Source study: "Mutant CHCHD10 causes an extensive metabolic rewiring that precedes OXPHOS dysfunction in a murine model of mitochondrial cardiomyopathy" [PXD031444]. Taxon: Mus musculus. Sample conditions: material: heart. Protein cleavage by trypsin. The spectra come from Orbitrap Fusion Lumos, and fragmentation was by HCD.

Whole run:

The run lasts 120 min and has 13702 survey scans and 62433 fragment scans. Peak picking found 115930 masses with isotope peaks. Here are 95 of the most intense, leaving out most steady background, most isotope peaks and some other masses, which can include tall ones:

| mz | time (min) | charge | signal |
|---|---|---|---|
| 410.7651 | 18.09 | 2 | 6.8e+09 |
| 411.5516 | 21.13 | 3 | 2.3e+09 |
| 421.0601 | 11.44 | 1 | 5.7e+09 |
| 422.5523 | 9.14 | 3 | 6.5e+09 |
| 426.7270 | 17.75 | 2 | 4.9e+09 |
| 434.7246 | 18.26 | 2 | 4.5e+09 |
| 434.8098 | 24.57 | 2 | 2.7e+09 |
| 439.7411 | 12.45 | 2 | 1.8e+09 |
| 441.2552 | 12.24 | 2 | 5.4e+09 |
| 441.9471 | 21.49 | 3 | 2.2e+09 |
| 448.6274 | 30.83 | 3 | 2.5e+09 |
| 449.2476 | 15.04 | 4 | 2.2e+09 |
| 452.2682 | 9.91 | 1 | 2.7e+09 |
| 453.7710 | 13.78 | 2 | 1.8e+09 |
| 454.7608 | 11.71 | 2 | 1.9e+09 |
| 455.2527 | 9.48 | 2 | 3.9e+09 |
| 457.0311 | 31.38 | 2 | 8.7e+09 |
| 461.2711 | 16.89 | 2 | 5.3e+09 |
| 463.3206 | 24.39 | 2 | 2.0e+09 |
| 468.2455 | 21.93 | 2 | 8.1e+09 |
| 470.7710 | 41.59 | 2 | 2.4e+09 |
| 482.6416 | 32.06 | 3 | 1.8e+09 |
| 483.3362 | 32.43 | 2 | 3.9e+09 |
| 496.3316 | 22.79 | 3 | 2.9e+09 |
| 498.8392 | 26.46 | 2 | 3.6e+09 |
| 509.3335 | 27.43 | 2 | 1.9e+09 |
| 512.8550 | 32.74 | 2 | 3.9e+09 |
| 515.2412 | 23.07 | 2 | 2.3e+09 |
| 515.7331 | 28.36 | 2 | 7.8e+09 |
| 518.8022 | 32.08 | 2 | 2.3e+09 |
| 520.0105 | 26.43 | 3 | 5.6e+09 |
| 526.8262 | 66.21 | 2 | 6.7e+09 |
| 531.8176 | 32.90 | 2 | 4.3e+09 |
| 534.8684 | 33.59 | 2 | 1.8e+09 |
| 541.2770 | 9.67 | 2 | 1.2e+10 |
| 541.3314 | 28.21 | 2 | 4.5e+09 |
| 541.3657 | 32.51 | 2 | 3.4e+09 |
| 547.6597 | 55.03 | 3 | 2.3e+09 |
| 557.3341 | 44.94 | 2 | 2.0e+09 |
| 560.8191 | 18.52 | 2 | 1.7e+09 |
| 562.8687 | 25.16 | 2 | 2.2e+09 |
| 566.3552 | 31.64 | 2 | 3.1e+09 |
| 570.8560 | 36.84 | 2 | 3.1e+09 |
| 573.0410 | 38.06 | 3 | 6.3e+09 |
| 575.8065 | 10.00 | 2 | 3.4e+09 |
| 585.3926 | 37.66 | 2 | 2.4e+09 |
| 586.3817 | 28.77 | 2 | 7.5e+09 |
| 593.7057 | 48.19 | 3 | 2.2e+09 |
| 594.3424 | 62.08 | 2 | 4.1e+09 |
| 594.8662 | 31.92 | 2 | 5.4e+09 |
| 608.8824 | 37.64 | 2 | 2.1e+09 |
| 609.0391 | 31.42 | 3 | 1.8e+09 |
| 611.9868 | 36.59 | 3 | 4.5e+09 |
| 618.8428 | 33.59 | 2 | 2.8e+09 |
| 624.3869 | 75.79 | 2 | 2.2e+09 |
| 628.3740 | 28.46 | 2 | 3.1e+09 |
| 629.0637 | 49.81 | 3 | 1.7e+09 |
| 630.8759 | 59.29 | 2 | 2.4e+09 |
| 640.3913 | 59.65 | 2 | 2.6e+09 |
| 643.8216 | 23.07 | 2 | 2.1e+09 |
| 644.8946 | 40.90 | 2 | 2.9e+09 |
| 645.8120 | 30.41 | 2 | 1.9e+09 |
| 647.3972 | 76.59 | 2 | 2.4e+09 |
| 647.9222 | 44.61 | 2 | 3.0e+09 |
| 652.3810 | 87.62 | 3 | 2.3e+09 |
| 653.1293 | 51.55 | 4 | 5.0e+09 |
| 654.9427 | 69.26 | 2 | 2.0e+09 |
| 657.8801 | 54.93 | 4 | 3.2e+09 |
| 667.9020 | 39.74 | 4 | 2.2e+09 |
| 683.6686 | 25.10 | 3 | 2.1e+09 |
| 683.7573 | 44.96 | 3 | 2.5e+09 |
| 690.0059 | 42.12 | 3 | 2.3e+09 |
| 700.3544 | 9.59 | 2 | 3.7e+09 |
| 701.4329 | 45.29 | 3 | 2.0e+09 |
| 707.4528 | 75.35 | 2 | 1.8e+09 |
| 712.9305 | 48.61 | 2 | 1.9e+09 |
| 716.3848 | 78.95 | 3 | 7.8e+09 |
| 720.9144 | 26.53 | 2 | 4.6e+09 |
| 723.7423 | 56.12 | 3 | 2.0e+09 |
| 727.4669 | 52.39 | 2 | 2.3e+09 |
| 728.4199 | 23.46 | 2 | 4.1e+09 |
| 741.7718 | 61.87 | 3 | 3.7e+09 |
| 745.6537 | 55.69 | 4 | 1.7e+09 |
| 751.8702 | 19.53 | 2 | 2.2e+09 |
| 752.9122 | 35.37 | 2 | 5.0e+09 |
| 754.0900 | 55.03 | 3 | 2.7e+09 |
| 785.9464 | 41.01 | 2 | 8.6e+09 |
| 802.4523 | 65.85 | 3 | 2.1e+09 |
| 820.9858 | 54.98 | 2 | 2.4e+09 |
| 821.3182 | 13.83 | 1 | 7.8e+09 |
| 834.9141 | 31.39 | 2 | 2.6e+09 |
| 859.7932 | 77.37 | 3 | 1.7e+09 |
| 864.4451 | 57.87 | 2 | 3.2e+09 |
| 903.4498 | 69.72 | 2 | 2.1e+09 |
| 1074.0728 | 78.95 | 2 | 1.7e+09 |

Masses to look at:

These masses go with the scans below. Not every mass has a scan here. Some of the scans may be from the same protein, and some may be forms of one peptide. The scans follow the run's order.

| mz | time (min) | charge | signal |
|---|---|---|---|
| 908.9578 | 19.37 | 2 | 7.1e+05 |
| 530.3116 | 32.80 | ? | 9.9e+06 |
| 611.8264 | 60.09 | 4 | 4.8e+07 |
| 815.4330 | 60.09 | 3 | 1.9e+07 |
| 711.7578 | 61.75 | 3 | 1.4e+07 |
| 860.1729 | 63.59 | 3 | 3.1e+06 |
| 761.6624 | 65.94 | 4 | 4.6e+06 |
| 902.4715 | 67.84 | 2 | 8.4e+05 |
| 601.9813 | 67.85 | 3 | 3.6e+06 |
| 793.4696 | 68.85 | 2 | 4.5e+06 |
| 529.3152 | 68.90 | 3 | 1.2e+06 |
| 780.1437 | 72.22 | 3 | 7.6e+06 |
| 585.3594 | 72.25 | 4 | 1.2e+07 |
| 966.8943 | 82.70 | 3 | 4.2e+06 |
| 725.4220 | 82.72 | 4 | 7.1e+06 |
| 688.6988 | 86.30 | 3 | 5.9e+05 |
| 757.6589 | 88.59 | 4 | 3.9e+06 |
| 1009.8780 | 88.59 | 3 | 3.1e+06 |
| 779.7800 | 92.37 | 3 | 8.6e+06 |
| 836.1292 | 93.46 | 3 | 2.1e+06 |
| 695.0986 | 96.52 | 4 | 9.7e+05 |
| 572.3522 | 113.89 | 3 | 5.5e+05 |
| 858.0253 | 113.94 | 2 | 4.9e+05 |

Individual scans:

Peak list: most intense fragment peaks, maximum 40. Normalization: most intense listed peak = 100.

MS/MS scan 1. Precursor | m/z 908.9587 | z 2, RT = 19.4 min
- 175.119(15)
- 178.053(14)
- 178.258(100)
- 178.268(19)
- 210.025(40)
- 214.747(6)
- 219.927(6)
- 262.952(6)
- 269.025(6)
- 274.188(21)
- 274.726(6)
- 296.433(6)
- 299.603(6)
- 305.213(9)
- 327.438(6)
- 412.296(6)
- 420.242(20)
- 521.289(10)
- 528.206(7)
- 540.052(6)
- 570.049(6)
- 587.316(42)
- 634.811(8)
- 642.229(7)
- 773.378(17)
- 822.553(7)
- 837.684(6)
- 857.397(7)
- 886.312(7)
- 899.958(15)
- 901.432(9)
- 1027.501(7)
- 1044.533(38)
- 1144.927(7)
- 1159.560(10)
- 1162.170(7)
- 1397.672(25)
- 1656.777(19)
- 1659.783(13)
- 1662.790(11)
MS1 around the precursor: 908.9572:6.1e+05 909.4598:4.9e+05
Top hit: [TMTpro]-DTHDQLSEPSEVR
Confidence: 99%
From: Plectin (Plec, Q9QXS1)
Annotated peaks:
175.119: y1
274.188: y2
305.213: cleaved tag
420.242: b1
521.289: b2
587.316: y5
773.378: b4
899.958: parent-H2O^2
901.432: b5
1027.501: y9-NH3
1044.533: y9
1159.560: y10
1397.672: y12

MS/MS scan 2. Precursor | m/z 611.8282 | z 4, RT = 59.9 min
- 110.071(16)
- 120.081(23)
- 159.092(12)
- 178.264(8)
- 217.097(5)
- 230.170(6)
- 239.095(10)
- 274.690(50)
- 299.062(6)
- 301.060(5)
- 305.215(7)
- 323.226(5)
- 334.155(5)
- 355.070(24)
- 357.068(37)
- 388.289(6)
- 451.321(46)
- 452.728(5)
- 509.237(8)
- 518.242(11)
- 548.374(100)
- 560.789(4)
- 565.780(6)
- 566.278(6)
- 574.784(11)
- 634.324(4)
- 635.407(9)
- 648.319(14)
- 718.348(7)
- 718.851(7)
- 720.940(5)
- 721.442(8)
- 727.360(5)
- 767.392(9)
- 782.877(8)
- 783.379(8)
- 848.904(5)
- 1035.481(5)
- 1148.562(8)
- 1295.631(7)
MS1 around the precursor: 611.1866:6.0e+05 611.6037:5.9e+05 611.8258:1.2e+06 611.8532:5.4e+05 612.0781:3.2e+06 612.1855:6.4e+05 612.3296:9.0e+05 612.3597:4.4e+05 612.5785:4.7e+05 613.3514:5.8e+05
Top hit: FNGGGHINHTIFWTNLSPK[TMTpro]
Confidence: 90%
From: Superoxide dismutase [Mn], mitochondrial (Sod2, P09671)
Annotated peaks:
110.071: H immonium
120.081: F immonium
159.092: W immonium
274.690: y2^2
305.215: cleaved tag
334.155: internal FW
451.321: y1
509.237: b10-H2O^2
518.242: b10^2
548.374: y2
565.780: b11-H2O^2
566.278: b11-H2O^2 iso1
574.784: b11^2
635.407: y3
648.319: b12^2
782.877: b14-H2O^2
783.379: b14-H2O^2 iso1
848.904: b15^2
1035.481: b10
1148.562: b11
1295.631: b12

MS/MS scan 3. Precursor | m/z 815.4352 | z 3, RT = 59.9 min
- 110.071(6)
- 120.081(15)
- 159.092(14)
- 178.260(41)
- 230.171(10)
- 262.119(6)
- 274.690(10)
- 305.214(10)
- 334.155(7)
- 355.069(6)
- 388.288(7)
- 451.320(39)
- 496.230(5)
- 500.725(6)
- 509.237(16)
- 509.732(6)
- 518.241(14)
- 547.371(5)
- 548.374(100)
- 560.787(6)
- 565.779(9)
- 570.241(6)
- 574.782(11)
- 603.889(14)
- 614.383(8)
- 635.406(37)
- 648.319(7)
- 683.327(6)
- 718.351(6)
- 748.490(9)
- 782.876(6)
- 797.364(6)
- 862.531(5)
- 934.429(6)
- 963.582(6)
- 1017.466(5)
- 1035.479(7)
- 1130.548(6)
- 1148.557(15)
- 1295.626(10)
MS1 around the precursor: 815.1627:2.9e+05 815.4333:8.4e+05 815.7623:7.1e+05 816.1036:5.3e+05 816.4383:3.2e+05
Same neutral mass as scan 2, at another charge and at about the same time. Recurring here: scan 2's b11, b11^2, b12, b12^2, y1, y2, y2^2 and y3.
Top hit: FNGGGHINHTIFWTNLSPK[TMTpro]
Confidence: 99%
From: Superoxide dismutase [Mn], mitochondrial (Sod2, P09671)
Annotated peaks:
110.071: H immonium
120.081: F immonium
159.092: W immonium
262.119: b2
274.690: y2^2
305.214: cleaved tag
334.155: internal FW
451.320: y1
509.237: b10-H2O^2
509.732: b10-NH3^2
518.241: b10^2
548.374: y2
565.779: b11-H2O^2
570.241: b6
574.782: b11^2
635.406: y3
648.319: b12^2
683.327: b7
748.490: y4
782.876: b14-H2O^2
797.364: b8
862.531: y5
934.429: b9
963.582: y6
1017.466: b10-H2O
1035.479: b10
1130.548: b11-H2O
1148.557: b11
1295.626: b12

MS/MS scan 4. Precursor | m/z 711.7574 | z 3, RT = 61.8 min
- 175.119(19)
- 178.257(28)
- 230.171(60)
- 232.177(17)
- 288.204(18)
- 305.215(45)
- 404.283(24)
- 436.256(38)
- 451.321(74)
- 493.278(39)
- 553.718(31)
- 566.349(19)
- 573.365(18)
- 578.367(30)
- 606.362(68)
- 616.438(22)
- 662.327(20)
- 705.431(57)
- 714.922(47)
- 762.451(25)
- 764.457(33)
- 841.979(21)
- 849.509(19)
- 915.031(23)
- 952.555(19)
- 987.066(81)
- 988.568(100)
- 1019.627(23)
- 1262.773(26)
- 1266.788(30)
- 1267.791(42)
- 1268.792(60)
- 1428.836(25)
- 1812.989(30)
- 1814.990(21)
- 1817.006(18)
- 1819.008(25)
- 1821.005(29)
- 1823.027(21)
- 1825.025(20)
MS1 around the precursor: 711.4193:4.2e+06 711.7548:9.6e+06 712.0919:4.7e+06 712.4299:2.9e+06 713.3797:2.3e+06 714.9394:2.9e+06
Top hit: [TMTpro]-MGIVGPEFK[TMTpro]DK[TMTpro]
Confidence: 99%
From: Plectin (Plec, Q9QXS1)
Annotated peaks:
305.215: cleaved tag
436.256: b1
451.321: y1
493.278: b2
566.349: y2
573.365: y4^2
578.367: a3
606.362: b3
705.431: b4
714.922: y7^2
762.451: b5
764.457: y8^2
841.979: b10^2
849.509: y10^2
1428.836: y7

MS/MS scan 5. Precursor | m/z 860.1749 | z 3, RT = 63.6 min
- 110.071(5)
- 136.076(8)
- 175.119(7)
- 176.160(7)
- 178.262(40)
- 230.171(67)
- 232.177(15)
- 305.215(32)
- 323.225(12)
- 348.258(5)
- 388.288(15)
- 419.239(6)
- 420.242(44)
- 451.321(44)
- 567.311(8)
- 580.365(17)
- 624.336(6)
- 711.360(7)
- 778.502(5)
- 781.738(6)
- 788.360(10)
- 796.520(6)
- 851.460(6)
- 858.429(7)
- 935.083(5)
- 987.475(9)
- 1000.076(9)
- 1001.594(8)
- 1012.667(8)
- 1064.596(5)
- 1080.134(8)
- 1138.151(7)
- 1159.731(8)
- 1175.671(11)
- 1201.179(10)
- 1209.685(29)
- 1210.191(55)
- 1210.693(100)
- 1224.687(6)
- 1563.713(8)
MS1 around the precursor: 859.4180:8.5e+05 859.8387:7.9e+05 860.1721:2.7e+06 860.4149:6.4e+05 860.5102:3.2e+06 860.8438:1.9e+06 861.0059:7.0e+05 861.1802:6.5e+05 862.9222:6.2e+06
Top hit: [TMTpro]-DFGSFEK[TMTpro]FK[TMTpro]EK[TMTpro]
Confidence: 99%
From: Superoxide dismutase [Mn], mitochondrial (Sod2, P09671)
Annotated peaks:
305.215: cleaved tag
420.242: b1
451.321: y1
567.311: b2
580.365: y2
624.336: b3
711.360: b4
796.520: y5^2
858.429: b5
987.475: b6
1000.076: b9^2
1012.667: y3
1064.596: b10^2
1080.134: y10^2
1159.731: y4

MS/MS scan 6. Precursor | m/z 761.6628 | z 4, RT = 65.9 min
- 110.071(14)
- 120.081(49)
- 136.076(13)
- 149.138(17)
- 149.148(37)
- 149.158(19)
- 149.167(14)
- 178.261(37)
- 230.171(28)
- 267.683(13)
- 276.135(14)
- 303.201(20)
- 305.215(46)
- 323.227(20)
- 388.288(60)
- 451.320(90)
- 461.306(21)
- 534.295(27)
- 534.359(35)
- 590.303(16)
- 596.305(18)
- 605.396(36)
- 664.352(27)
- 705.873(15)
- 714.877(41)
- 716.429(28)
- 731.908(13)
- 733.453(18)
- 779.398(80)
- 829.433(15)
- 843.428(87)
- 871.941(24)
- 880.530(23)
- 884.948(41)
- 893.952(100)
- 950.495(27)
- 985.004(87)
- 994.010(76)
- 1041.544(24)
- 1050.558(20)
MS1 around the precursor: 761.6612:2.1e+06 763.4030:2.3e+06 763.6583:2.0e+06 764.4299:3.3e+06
Top hit: [TMTpro]-AVTGYRDPYTEQTISLFQAM[Oxidation]K[TMTpro]
Confidence: 90%
From: Plectin (Plec, Q9QXS1)
Annotated peaks:
120.081: F immonium
136.076: Y immonium
276.135: internal FQ
305.215: cleaved tag
451.320: y1
534.295: b7^2
534.359: y2-CH4SO
605.396: y3-CH4SO
664.352: b9^2
705.873: b10-H2O^2
714.877: b10^2
733.453: y4-CH4SO
779.398: b11^2
843.428: b12^2
884.948: b13-H2O^2
893.952: b13^2
950.495: b14^2
985.004: b15-H2O^2
994.010: b15^2
1041.544: b16-H2O^2
1050.558: b16^2

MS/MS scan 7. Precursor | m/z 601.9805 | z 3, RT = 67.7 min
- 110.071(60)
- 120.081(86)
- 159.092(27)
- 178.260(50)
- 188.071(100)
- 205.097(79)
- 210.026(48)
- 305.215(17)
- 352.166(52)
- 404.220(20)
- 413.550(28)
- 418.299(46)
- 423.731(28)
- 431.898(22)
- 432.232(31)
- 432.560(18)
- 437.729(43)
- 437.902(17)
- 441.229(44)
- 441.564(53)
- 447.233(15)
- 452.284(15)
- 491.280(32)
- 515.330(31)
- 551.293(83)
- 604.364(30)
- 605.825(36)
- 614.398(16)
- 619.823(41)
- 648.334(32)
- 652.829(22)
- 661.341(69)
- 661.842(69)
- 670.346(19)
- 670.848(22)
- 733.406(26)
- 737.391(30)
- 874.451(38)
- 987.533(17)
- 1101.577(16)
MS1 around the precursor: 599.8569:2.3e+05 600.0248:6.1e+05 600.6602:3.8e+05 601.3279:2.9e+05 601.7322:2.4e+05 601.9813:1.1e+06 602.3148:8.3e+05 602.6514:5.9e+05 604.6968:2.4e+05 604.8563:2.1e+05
Top hit: [TMTpro]-FNGGGHINHTIFW
Confidence: 99%
From: Superoxide dismutase [Mn], mitochondrial (Sod2, P09671)
Annotated peaks:
110.071: H immonium
120.081: F immonium
159.092: W immonium
205.097: y1
305.215: cleaved tag
352.166: y2
437.729: b6^2
452.284: b1
551.293: b8^2
619.823: b9^2
661.341: b10-H2O^2
661.842: b10-H2O^2 iso1
670.346: b10^2
670.848: b10^2 iso1
737.391: b5
874.451: b6
987.533: b7
1101.577: b8

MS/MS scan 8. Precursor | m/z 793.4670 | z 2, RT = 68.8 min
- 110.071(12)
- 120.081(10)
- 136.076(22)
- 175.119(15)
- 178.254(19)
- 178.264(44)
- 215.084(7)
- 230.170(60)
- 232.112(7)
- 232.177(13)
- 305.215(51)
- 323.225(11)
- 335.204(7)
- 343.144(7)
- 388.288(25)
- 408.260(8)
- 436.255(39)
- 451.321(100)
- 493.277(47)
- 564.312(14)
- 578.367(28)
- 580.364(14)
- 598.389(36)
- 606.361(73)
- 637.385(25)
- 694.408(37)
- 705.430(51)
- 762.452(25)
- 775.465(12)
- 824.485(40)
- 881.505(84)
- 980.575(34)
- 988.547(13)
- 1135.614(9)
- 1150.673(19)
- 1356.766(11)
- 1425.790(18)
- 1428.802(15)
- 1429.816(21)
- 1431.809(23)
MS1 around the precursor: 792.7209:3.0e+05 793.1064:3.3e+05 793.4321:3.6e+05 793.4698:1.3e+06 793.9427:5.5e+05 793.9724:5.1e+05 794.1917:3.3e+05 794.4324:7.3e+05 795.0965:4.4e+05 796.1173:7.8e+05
Against scan 4, the neutral mass is about 547.33 Da lighter. Shared peaks include that scan's b1, b2, b3, b4, b5 and y1. Moved by the same mass: that scan's y7 to 881.505 (y5 here).
Top hit: [TMTpro]-MGIVGPEFK[TMTpro]
Confidence: 99%
From: Plectin (Plec, Q9QXS1)
Annotated peaks:
120.081: F immonium
305.215: cleaved tag
408.260: a1
436.255: b1
451.321: y1
493.277: b2
578.367: a3
598.389: y2
606.361: b3
705.430: b4
762.452: b5
824.485: y4
881.505: y5
980.575: y6
988.547: b7
1135.614: b8
1150.673: y8

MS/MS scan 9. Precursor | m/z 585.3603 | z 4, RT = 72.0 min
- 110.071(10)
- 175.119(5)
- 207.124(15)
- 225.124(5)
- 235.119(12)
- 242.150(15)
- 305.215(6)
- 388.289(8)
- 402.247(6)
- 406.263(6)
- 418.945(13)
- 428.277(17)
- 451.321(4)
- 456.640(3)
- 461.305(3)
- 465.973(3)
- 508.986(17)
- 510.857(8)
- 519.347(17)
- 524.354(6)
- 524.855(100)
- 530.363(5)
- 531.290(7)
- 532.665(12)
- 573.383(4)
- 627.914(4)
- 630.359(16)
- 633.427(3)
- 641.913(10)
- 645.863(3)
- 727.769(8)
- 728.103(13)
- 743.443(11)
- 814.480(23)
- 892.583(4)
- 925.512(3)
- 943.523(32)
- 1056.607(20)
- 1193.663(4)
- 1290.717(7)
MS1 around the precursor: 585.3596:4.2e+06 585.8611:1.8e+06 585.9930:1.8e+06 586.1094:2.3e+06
Top hit: [TMTpro]-TLPK[TMTpro]PHLEAIVENLR
Confidence: 99%
From: ATP-dependent 6-phosphofructokinase, liver type (Pfkl, P12382)
Annotated peaks:
110.071: H immonium
175.119: y1
207.124: internal PH-CO
235.119: internal PH
305.215: cleaved tag
402.247: y3
406.263: b1
428.277: b6^3
465.973: b7^3
508.986: b8^3
519.347: b2
524.855: b4^2
530.363: internal PK[TMTpro]
531.290: y4
532.665: b9^3
573.383: b5^2
630.359: y5
641.913: b6^2
645.863: y11^2
743.443: y6
814.480: y7
925.512: y8-H2O
943.523: y8
1056.607: y9
1193.663: y10
1290.717: y11

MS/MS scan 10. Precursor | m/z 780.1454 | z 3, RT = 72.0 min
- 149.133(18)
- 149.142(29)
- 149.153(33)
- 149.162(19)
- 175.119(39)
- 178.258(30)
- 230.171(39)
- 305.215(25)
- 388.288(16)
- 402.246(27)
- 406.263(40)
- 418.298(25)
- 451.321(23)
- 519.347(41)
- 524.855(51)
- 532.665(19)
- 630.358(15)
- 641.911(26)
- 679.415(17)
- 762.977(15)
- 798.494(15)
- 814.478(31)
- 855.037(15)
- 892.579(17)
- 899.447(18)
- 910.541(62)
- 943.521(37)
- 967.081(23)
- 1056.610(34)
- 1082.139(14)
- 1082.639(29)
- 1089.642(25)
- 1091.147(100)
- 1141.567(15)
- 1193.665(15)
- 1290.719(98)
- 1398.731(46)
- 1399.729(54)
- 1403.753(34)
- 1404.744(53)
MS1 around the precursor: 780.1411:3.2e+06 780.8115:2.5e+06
The same neutral mass as scan 9, in a different charge state and at about the same time. Recurring here: scan 9's y1, y3, y5, y7, y8, y9, y10 and y11.
Top hit: [TMTpro]-TLPK[TMTpro]PHLEAIVENLR
Confidence: 99%
From: ATP-dependent 6-phosphofructokinase, liver type (Pfkl, P12382)
Annotated peaks:
175.119: y1
305.215: cleaved tag
402.246: y3
406.263: b1
519.347: b2
524.855: b4^2
630.358: y5
641.911: b6^2
762.977: b8^2
798.494: b9^2
814.478: y7
855.037: b10^2
910.541: y13^2
943.521: y8
967.081: y14^2
1056.610: y9
1193.665: y10
1290.719: y11

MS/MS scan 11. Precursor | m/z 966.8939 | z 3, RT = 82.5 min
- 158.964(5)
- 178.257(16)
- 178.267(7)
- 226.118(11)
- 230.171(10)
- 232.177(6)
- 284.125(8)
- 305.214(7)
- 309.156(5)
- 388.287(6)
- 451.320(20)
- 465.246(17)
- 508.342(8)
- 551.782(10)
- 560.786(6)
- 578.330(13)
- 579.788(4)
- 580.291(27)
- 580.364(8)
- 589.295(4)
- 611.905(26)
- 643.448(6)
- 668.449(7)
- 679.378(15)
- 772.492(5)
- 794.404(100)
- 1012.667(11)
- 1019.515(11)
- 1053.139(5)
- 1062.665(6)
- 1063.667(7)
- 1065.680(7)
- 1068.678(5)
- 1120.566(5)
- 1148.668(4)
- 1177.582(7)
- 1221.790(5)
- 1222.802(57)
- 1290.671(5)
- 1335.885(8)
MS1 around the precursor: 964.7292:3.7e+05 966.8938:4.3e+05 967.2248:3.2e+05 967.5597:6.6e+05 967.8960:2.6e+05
Top hit: [TMTpro]-C[Carbamidomethyl]ITDPQTGLC[Carbamidomethyl]LLPLK[TMTpro]EK[TMTpro]
Confidence: 99%
From: Plectin (Plec, Q9QXS1)
Annotated peaks:
226.118: internal PQ
305.214: cleaved tag
451.320: y1
465.246: b1
578.330: b2
580.364: y2
611.905: y5^2
643.448: internal PLK[TMTpro]
668.449: y6^2
679.378: b3
772.492: internal PLK[TMTpro]E
794.404: b4
1012.667: y3
1019.515: b6
1053.139: y13^2
1120.566: b7
1177.582: b8
1222.802: y5
1290.671: b9
1335.885: y6

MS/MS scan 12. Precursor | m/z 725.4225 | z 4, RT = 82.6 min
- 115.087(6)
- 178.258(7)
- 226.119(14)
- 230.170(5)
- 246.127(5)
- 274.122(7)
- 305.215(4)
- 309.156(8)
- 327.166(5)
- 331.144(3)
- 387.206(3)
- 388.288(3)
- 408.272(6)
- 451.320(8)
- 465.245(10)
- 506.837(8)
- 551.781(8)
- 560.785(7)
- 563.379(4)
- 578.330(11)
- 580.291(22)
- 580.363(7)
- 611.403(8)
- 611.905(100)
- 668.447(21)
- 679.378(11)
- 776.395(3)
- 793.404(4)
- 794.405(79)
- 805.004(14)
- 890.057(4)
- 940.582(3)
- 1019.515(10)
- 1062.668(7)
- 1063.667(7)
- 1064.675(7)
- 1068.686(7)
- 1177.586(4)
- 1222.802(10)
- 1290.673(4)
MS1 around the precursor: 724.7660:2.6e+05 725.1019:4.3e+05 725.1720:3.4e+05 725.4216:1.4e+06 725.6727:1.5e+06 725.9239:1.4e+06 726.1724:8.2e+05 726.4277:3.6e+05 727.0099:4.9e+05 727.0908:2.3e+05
Same neutral mass as scan 11, in a different charge state and at about the same time. Shared peaks include that scan's b6, b8, b9, y1, y2, y5, y5^2 and y6^2.
Top hit: [TMTpro]-C[Carbamidomethyl]ITDPQTGLC[Carbamidomethyl]LLPLK[TMTpro]EK[TMTpro]
Confidence: 99%
From: Plectin (Plec, Q9QXS1)
Annotated peaks:
226.119: internal PQ
246.127: internal LC[Carbamidomethyl]-CO
274.122: internal LC[Carbamidomethyl]
305.215: cleaved tag
309.156: internal PQT-H2O
327.166: internal PQT
331.144: internal GLC[Carbamidomethyl]
387.206: internal LC[Carbamidomethyl]L
408.272: y5^3
451.320: y1
465.245: b1
506.837: y3^2
563.379: y4^2
578.330: b2
580.363: y2
611.905: y5^2
668.447: y6^2
679.378: b3
776.395: b4-H2O
794.405: b4
805.004: y8^2
890.057: y10^2
940.582: y11^2
1019.515: b6
1177.586: b8
1222.802: y5
1290.673: b9

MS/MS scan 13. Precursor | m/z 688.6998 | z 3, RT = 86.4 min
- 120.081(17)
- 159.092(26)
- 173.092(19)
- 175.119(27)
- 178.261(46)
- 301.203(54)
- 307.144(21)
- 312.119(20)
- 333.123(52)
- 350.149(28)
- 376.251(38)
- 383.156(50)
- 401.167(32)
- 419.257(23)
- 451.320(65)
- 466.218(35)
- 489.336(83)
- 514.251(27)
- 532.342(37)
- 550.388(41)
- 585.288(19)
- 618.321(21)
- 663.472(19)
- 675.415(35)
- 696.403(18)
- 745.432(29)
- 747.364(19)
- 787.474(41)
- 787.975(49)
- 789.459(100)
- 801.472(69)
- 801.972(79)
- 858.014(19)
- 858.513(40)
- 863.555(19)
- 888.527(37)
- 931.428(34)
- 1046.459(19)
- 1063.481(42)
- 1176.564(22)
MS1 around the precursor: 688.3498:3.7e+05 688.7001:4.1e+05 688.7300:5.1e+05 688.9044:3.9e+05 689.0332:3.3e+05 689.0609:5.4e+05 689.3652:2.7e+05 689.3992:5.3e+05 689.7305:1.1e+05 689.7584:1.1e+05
Top hit: [TMTpro]-AIWNVINW[Oxidation]ENVTER
Confidence: 75%
From: Superoxide dismutase [Mn], mitochondrial (Sod2, P09671), if the peptide is right
Annotated peaks:
159.092: W immonium
175.119: y1
376.251: b1
466.218: y7-H2O^2
489.336: b2
618.321: y5
675.415: b3
747.364: y6
789.459: b4
888.527: b5
931.428: y7-H2O
1046.459: y8-NH3
1063.481: y8
1176.564: y9

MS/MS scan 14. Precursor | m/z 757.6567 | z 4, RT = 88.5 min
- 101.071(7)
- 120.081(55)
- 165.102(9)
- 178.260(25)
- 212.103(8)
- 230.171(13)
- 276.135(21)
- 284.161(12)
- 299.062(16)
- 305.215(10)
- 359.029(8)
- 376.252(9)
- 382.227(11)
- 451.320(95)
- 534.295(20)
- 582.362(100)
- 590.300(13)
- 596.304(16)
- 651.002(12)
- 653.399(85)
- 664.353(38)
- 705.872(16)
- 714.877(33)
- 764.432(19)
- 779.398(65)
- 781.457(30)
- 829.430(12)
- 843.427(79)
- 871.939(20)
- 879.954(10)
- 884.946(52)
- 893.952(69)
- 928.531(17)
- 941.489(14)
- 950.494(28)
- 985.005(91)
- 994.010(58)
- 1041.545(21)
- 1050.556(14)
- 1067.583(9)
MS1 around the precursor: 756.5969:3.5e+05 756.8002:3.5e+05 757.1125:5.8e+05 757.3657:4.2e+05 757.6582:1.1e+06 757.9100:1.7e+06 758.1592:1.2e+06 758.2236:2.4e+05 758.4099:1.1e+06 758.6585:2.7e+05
Compared with scan 6, the neutral mass is about 16.02 Da lighter. Shared peaks include scan 6's b10^2, b11^2, b12^2, b13^2, b14^2, b15^2, b16^2 and y1.
Top hit: [TMTpro]-AVTGYRDPYTEQTISLFQAMK[TMTpro]
Confidence: 99%
From: Plectin (Plec, Q9QXS1)
Annotated peaks:
101.071: Q immonium
120.081: F immonium
276.135: internal FQ
305.215: cleaved tag
376.252: b1
451.320: y1
534.295: b7^2
582.362: y2
653.399: y3
664.353: b9^2
705.872: b10-H2O^2
714.877: b10^2
764.432: y4-NH3
779.398: b11^2
781.457: y4
843.427: b12^2
884.946: b13-H2O^2
893.952: b13^2
928.531: y5
941.489: b14-H2O^2
950.494: b14^2
985.005: b15-H2O^2
994.010: b15^2
1041.545: b16-H2O^2
1050.556: b16^2
1067.583: b7

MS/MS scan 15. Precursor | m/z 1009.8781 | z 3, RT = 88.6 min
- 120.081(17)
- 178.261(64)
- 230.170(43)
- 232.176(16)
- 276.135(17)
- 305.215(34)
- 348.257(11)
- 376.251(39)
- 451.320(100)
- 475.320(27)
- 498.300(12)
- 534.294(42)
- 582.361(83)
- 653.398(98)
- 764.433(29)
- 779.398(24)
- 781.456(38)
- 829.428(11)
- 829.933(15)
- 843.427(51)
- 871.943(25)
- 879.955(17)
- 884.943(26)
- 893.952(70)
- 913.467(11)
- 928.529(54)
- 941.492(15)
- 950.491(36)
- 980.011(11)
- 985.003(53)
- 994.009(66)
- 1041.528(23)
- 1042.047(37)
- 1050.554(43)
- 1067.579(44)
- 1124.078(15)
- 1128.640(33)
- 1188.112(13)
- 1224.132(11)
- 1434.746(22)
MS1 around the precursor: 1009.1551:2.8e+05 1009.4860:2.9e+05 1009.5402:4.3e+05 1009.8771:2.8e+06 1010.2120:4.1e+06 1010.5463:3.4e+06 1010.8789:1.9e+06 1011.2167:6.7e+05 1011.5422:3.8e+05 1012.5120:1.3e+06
Same neutral mass as scan 14, in a different charge state and at about the same time. Shared peaks include scan 14's b14^2, b15^2, b16^2, y1, y2, y3, y4 and y5.
Top hit: [TMTpro]-AVTGYRDPYTEQTISLFQAMK[TMTpro]
Confidence: 99%
From: Plectin (Plec, Q9QXS1)
Annotated peaks:
120.081: F immonium
276.135: internal FQ
305.215: cleaved tag
348.257: a1
376.251: b1
451.320: y1
475.320: b2
534.294: b7^2
582.361: y2
653.398: y3
764.433: y4-NH3
779.398: b11^2
781.456: y4
843.427: b12^2
884.943: b13-H2O^2
893.952: b13^2
928.529: y5
941.492: b14-H2O^2
950.491: b14^2
985.003: b15-H2O^2
994.009: b15^2
1050.554: b16^2
1067.579: b7
1124.078: b17^2
1128.640: y7
1188.112: b18^2

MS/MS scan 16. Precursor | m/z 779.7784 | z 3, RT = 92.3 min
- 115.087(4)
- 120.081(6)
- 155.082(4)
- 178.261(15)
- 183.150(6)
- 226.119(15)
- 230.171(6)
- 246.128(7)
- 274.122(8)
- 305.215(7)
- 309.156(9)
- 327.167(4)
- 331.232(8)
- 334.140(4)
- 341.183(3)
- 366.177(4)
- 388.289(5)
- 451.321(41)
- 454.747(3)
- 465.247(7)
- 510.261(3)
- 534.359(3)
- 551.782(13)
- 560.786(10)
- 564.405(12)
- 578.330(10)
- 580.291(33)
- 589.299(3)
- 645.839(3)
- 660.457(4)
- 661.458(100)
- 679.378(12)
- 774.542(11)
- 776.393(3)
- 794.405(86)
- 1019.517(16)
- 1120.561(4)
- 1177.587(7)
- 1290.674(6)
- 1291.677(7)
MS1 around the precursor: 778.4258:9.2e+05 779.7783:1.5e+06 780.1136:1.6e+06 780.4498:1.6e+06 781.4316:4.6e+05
Relative to scan 11, the neutral mass is about 561.35 Da lighter. Recurring here: scan 11's b2, b3, b4, b6, b7, b8, b9 and y1. Shifted by that mass, divided by the ion's charge: scan 11's y5 to 661.458 (y3 here), y5^2 to 331.232 (y3^2 here), y6 to 774.542 (y4 here).
Top hit: [TMTpro]-C[Carbamidomethyl]ITDPQTGLC[Carbamidomethyl]LLPLK[TMTpro]
Confidence: 99%
From: Plectin (Plec, Q9QXS1)
Annotated peaks:
226.119: internal PQ
246.128: internal LC[Carbamidomethyl]-CO
274.122: internal LC[Carbamidomethyl]
305.215: cleaved tag
309.156: internal PQT-H2O
327.167: internal PQT
331.232: y3^2
451.321: y1
465.247: b1
564.405: y2
578.330: b2
661.458: y3
679.378: b3
774.542: y4
776.393: b4-H2O
794.405: b4
1019.517: b6
1120.561: b7
1177.587: b8
1290.674: b9
1291.677: b9 iso1

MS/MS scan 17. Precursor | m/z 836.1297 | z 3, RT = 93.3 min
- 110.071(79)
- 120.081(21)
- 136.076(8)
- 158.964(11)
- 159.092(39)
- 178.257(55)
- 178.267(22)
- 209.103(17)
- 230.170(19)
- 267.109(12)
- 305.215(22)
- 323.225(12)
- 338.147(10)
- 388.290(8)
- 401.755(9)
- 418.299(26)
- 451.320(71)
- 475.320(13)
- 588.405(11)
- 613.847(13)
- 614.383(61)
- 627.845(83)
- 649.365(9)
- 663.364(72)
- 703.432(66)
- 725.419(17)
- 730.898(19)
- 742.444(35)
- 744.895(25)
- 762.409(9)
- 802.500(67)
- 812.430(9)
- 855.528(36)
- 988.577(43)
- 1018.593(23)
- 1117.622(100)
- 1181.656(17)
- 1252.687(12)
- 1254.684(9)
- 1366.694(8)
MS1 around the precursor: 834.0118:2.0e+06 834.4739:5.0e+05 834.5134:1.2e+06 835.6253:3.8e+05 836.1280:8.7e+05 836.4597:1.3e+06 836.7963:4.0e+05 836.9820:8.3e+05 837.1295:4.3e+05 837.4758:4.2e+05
Top hit: [TMTpro]-LGIDVWEHAYYLQYK[TMTpro]
Confidence: 99%
From: Superoxide dismutase [Mn], mitochondrial (Sod2, P09671)
Annotated peaks:
110.071: H immonium
136.076: Y immonium
159.092: W immonium
209.103: internal HA
267.109: internal EH
305.215: cleaved tag
338.147: internal EHA
418.299: b1
451.320: y1
475.320: b2
588.405: b3
614.383: y2
627.845: b8^2
663.364: b9^2
703.432: b4
725.419: y3-NH3
742.444: y3
744.895: b10^2
802.500: b5
855.528: y4
988.577: b6
1018.593: y5
1117.622: b7
1181.656: y6
1252.687: y7
1254.684: b8

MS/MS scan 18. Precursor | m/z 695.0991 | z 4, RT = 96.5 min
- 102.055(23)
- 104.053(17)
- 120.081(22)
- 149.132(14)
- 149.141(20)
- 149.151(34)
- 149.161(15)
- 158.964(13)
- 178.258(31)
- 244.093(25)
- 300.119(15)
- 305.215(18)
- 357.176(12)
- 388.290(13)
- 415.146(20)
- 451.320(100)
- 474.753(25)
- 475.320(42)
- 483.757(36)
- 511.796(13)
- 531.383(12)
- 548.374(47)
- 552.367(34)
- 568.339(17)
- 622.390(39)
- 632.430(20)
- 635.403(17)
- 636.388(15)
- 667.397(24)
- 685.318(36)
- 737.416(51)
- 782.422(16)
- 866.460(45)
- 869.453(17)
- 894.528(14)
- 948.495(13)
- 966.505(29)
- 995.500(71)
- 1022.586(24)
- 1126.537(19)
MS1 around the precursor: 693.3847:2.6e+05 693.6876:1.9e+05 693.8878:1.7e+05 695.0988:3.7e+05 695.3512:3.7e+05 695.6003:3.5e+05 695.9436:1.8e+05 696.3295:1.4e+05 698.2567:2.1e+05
Top hit: [TMTpro]-GLFDEEMNEILTDPSDDTK[TMTpro]
Confidence: 99%
From: Plectin (Plec, Q9QXS1)
Annotated peaks:
102.055: E immonium
104.053: M immonium
120.081: F immonium
244.093: internal NE
300.119: internal DPS
305.215: cleaved tag
357.176: internal NEI
415.146: internal DPSD
451.320: y1
474.753: y6-H2O^2
475.320: b2
483.757: y6^2
552.367: y2
622.390: b3
667.397: y3
737.416: b4
782.422: y4
866.460: b5
869.453: y5
948.495: y6-H2O
966.505: y6
995.500: b6
1126.537: b7
Further peaks fit a co-eluting peptide: [TMTpro]-ILTFDQLALESPK[TMTpro] [z=3] - b2 531.383, y2 548.374, b3 632.430, y3 635.403, b5 894.528, b6 1022.586

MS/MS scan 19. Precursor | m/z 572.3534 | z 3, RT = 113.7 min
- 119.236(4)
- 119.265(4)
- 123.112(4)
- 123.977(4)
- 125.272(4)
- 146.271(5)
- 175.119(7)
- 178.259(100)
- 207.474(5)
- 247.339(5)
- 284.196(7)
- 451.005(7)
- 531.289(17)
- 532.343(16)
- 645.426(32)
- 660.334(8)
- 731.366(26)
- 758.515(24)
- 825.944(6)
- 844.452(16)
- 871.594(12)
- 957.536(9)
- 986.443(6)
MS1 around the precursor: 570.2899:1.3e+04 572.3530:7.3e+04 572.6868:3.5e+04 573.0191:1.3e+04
Top hit: [TMTpro]-LNIIIIAEGAIDR
Confidence: 99%
From: ATP-dependent 6-phosphofructokinase, liver type (Pfkl, P12382)
Annotated peaks:
175.119: y1
531.289: y5
532.343: b2
645.426: b3
660.334: y6
731.366: y7
758.515: b4
844.452: y8
871.594: b5
957.536: y9

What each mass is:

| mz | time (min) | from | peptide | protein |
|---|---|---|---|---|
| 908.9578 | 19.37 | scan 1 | [TMTpro]-DTHDQLSEPSEVR | Plec |
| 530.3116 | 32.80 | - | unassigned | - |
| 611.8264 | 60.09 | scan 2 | FNGGGHINHTIFWTNLSPK[TMTpro] | Sod2 |
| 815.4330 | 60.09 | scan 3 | FNGGGHINHTIFWTNLSPK[TMTpro] | Sod2 |
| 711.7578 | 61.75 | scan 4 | [TMTpro]-MGIVGPEFK[TMTpro]DK[TMTpro] | Plec |
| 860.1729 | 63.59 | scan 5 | [TMTpro]-DFGSFEK[TMTpro]FK[TMTpro]EK[TMTpro] | Sod2 |
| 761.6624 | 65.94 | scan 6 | [TMTpro]-AVTGYRDPYTEQTISLFQAM[Oxidation]K[TMTpro] | Plec |
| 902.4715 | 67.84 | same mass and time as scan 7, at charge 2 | [TMTpro]-FNGGGHINHTIFW | Sod2 |
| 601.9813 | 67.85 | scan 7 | [TMTpro]-FNGGGHINHTIFW | Sod2 |
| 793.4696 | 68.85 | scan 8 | [TMTpro]-MGIVGPEFK[TMTpro] | Plec |
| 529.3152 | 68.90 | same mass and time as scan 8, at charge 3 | [TMTpro]-MGIVGPEFK[TMTpro] | Plec |
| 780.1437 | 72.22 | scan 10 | [TMTpro]-TLPK[TMTpro]PHLEAIVENLR | Pfkl |
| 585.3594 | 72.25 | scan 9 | [TMTpro]-TLPK[TMTpro]PHLEAIVENLR | Pfkl |
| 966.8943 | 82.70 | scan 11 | [TMTpro]-C[Carbamidomethyl]ITDPQTGLC[Carbamidomethyl]LLPLK[TMTpro]EK[TMTpro] | Plec |
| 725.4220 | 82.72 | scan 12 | [TMTpro]-C[Carbamidomethyl]ITDPQTGLC[Carbamidomethyl]LLPLK[TMTpro]EK[TMTpro] | Plec |
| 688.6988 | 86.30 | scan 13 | [TMTpro]-AIWNVINW[Oxidation]ENVTER (uncertain) | Sod2, if the peptide is right |
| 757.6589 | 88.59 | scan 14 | [TMTpro]-AVTGYRDPYTEQTISLFQAMK[TMTpro] | Plec |
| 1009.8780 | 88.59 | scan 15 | [TMTpro]-AVTGYRDPYTEQTISLFQAMK[TMTpro] | Plec |
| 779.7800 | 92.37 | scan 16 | [TMTpro]-C[Carbamidomethyl]ITDPQTGLC[Carbamidomethyl]LLPLK[TMTpro] | Plec |
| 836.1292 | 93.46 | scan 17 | [TMTpro]-LGIDVWEHAYYLQYK[TMTpro] | Sod2 |
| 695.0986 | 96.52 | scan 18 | [TMTpro]-GLFDEEMNEILTDPSDDTK[TMTpro] | Plec |
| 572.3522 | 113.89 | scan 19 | [TMTpro]-LNIIIIAEGAIDR | Pfkl |
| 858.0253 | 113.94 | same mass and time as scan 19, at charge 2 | [TMTpro]-LNIIIIAEGAIDR | Pfkl |

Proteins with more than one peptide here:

- Scans 1, 4, 6, 8, 11, 12, 14, 15, 16 and 18: 7 peptides of Plectin (Plec, Q9QXS1). These scans cover residues 3911-3931, 3976-3988, 4137-4147, 4214-4232 and 4252-4268 of its 4691 residues.
- Scans 2, 3, 5, 7 and 17: 4 peptides of Superoxide dismutase [Mn], mitochondrial (Sod2, P09671). These scans cover residues 90-108, 124-134 and 180-194 of its 222 residues. Scan 13 may belong here too.
- Scans 9, 10 and 19: 2 peptides of ATP-dependent 6-phosphofructokinase, liver type (Pfkl, P12382). These scans cover residues 257-269 and 471-485 of its 780 residues.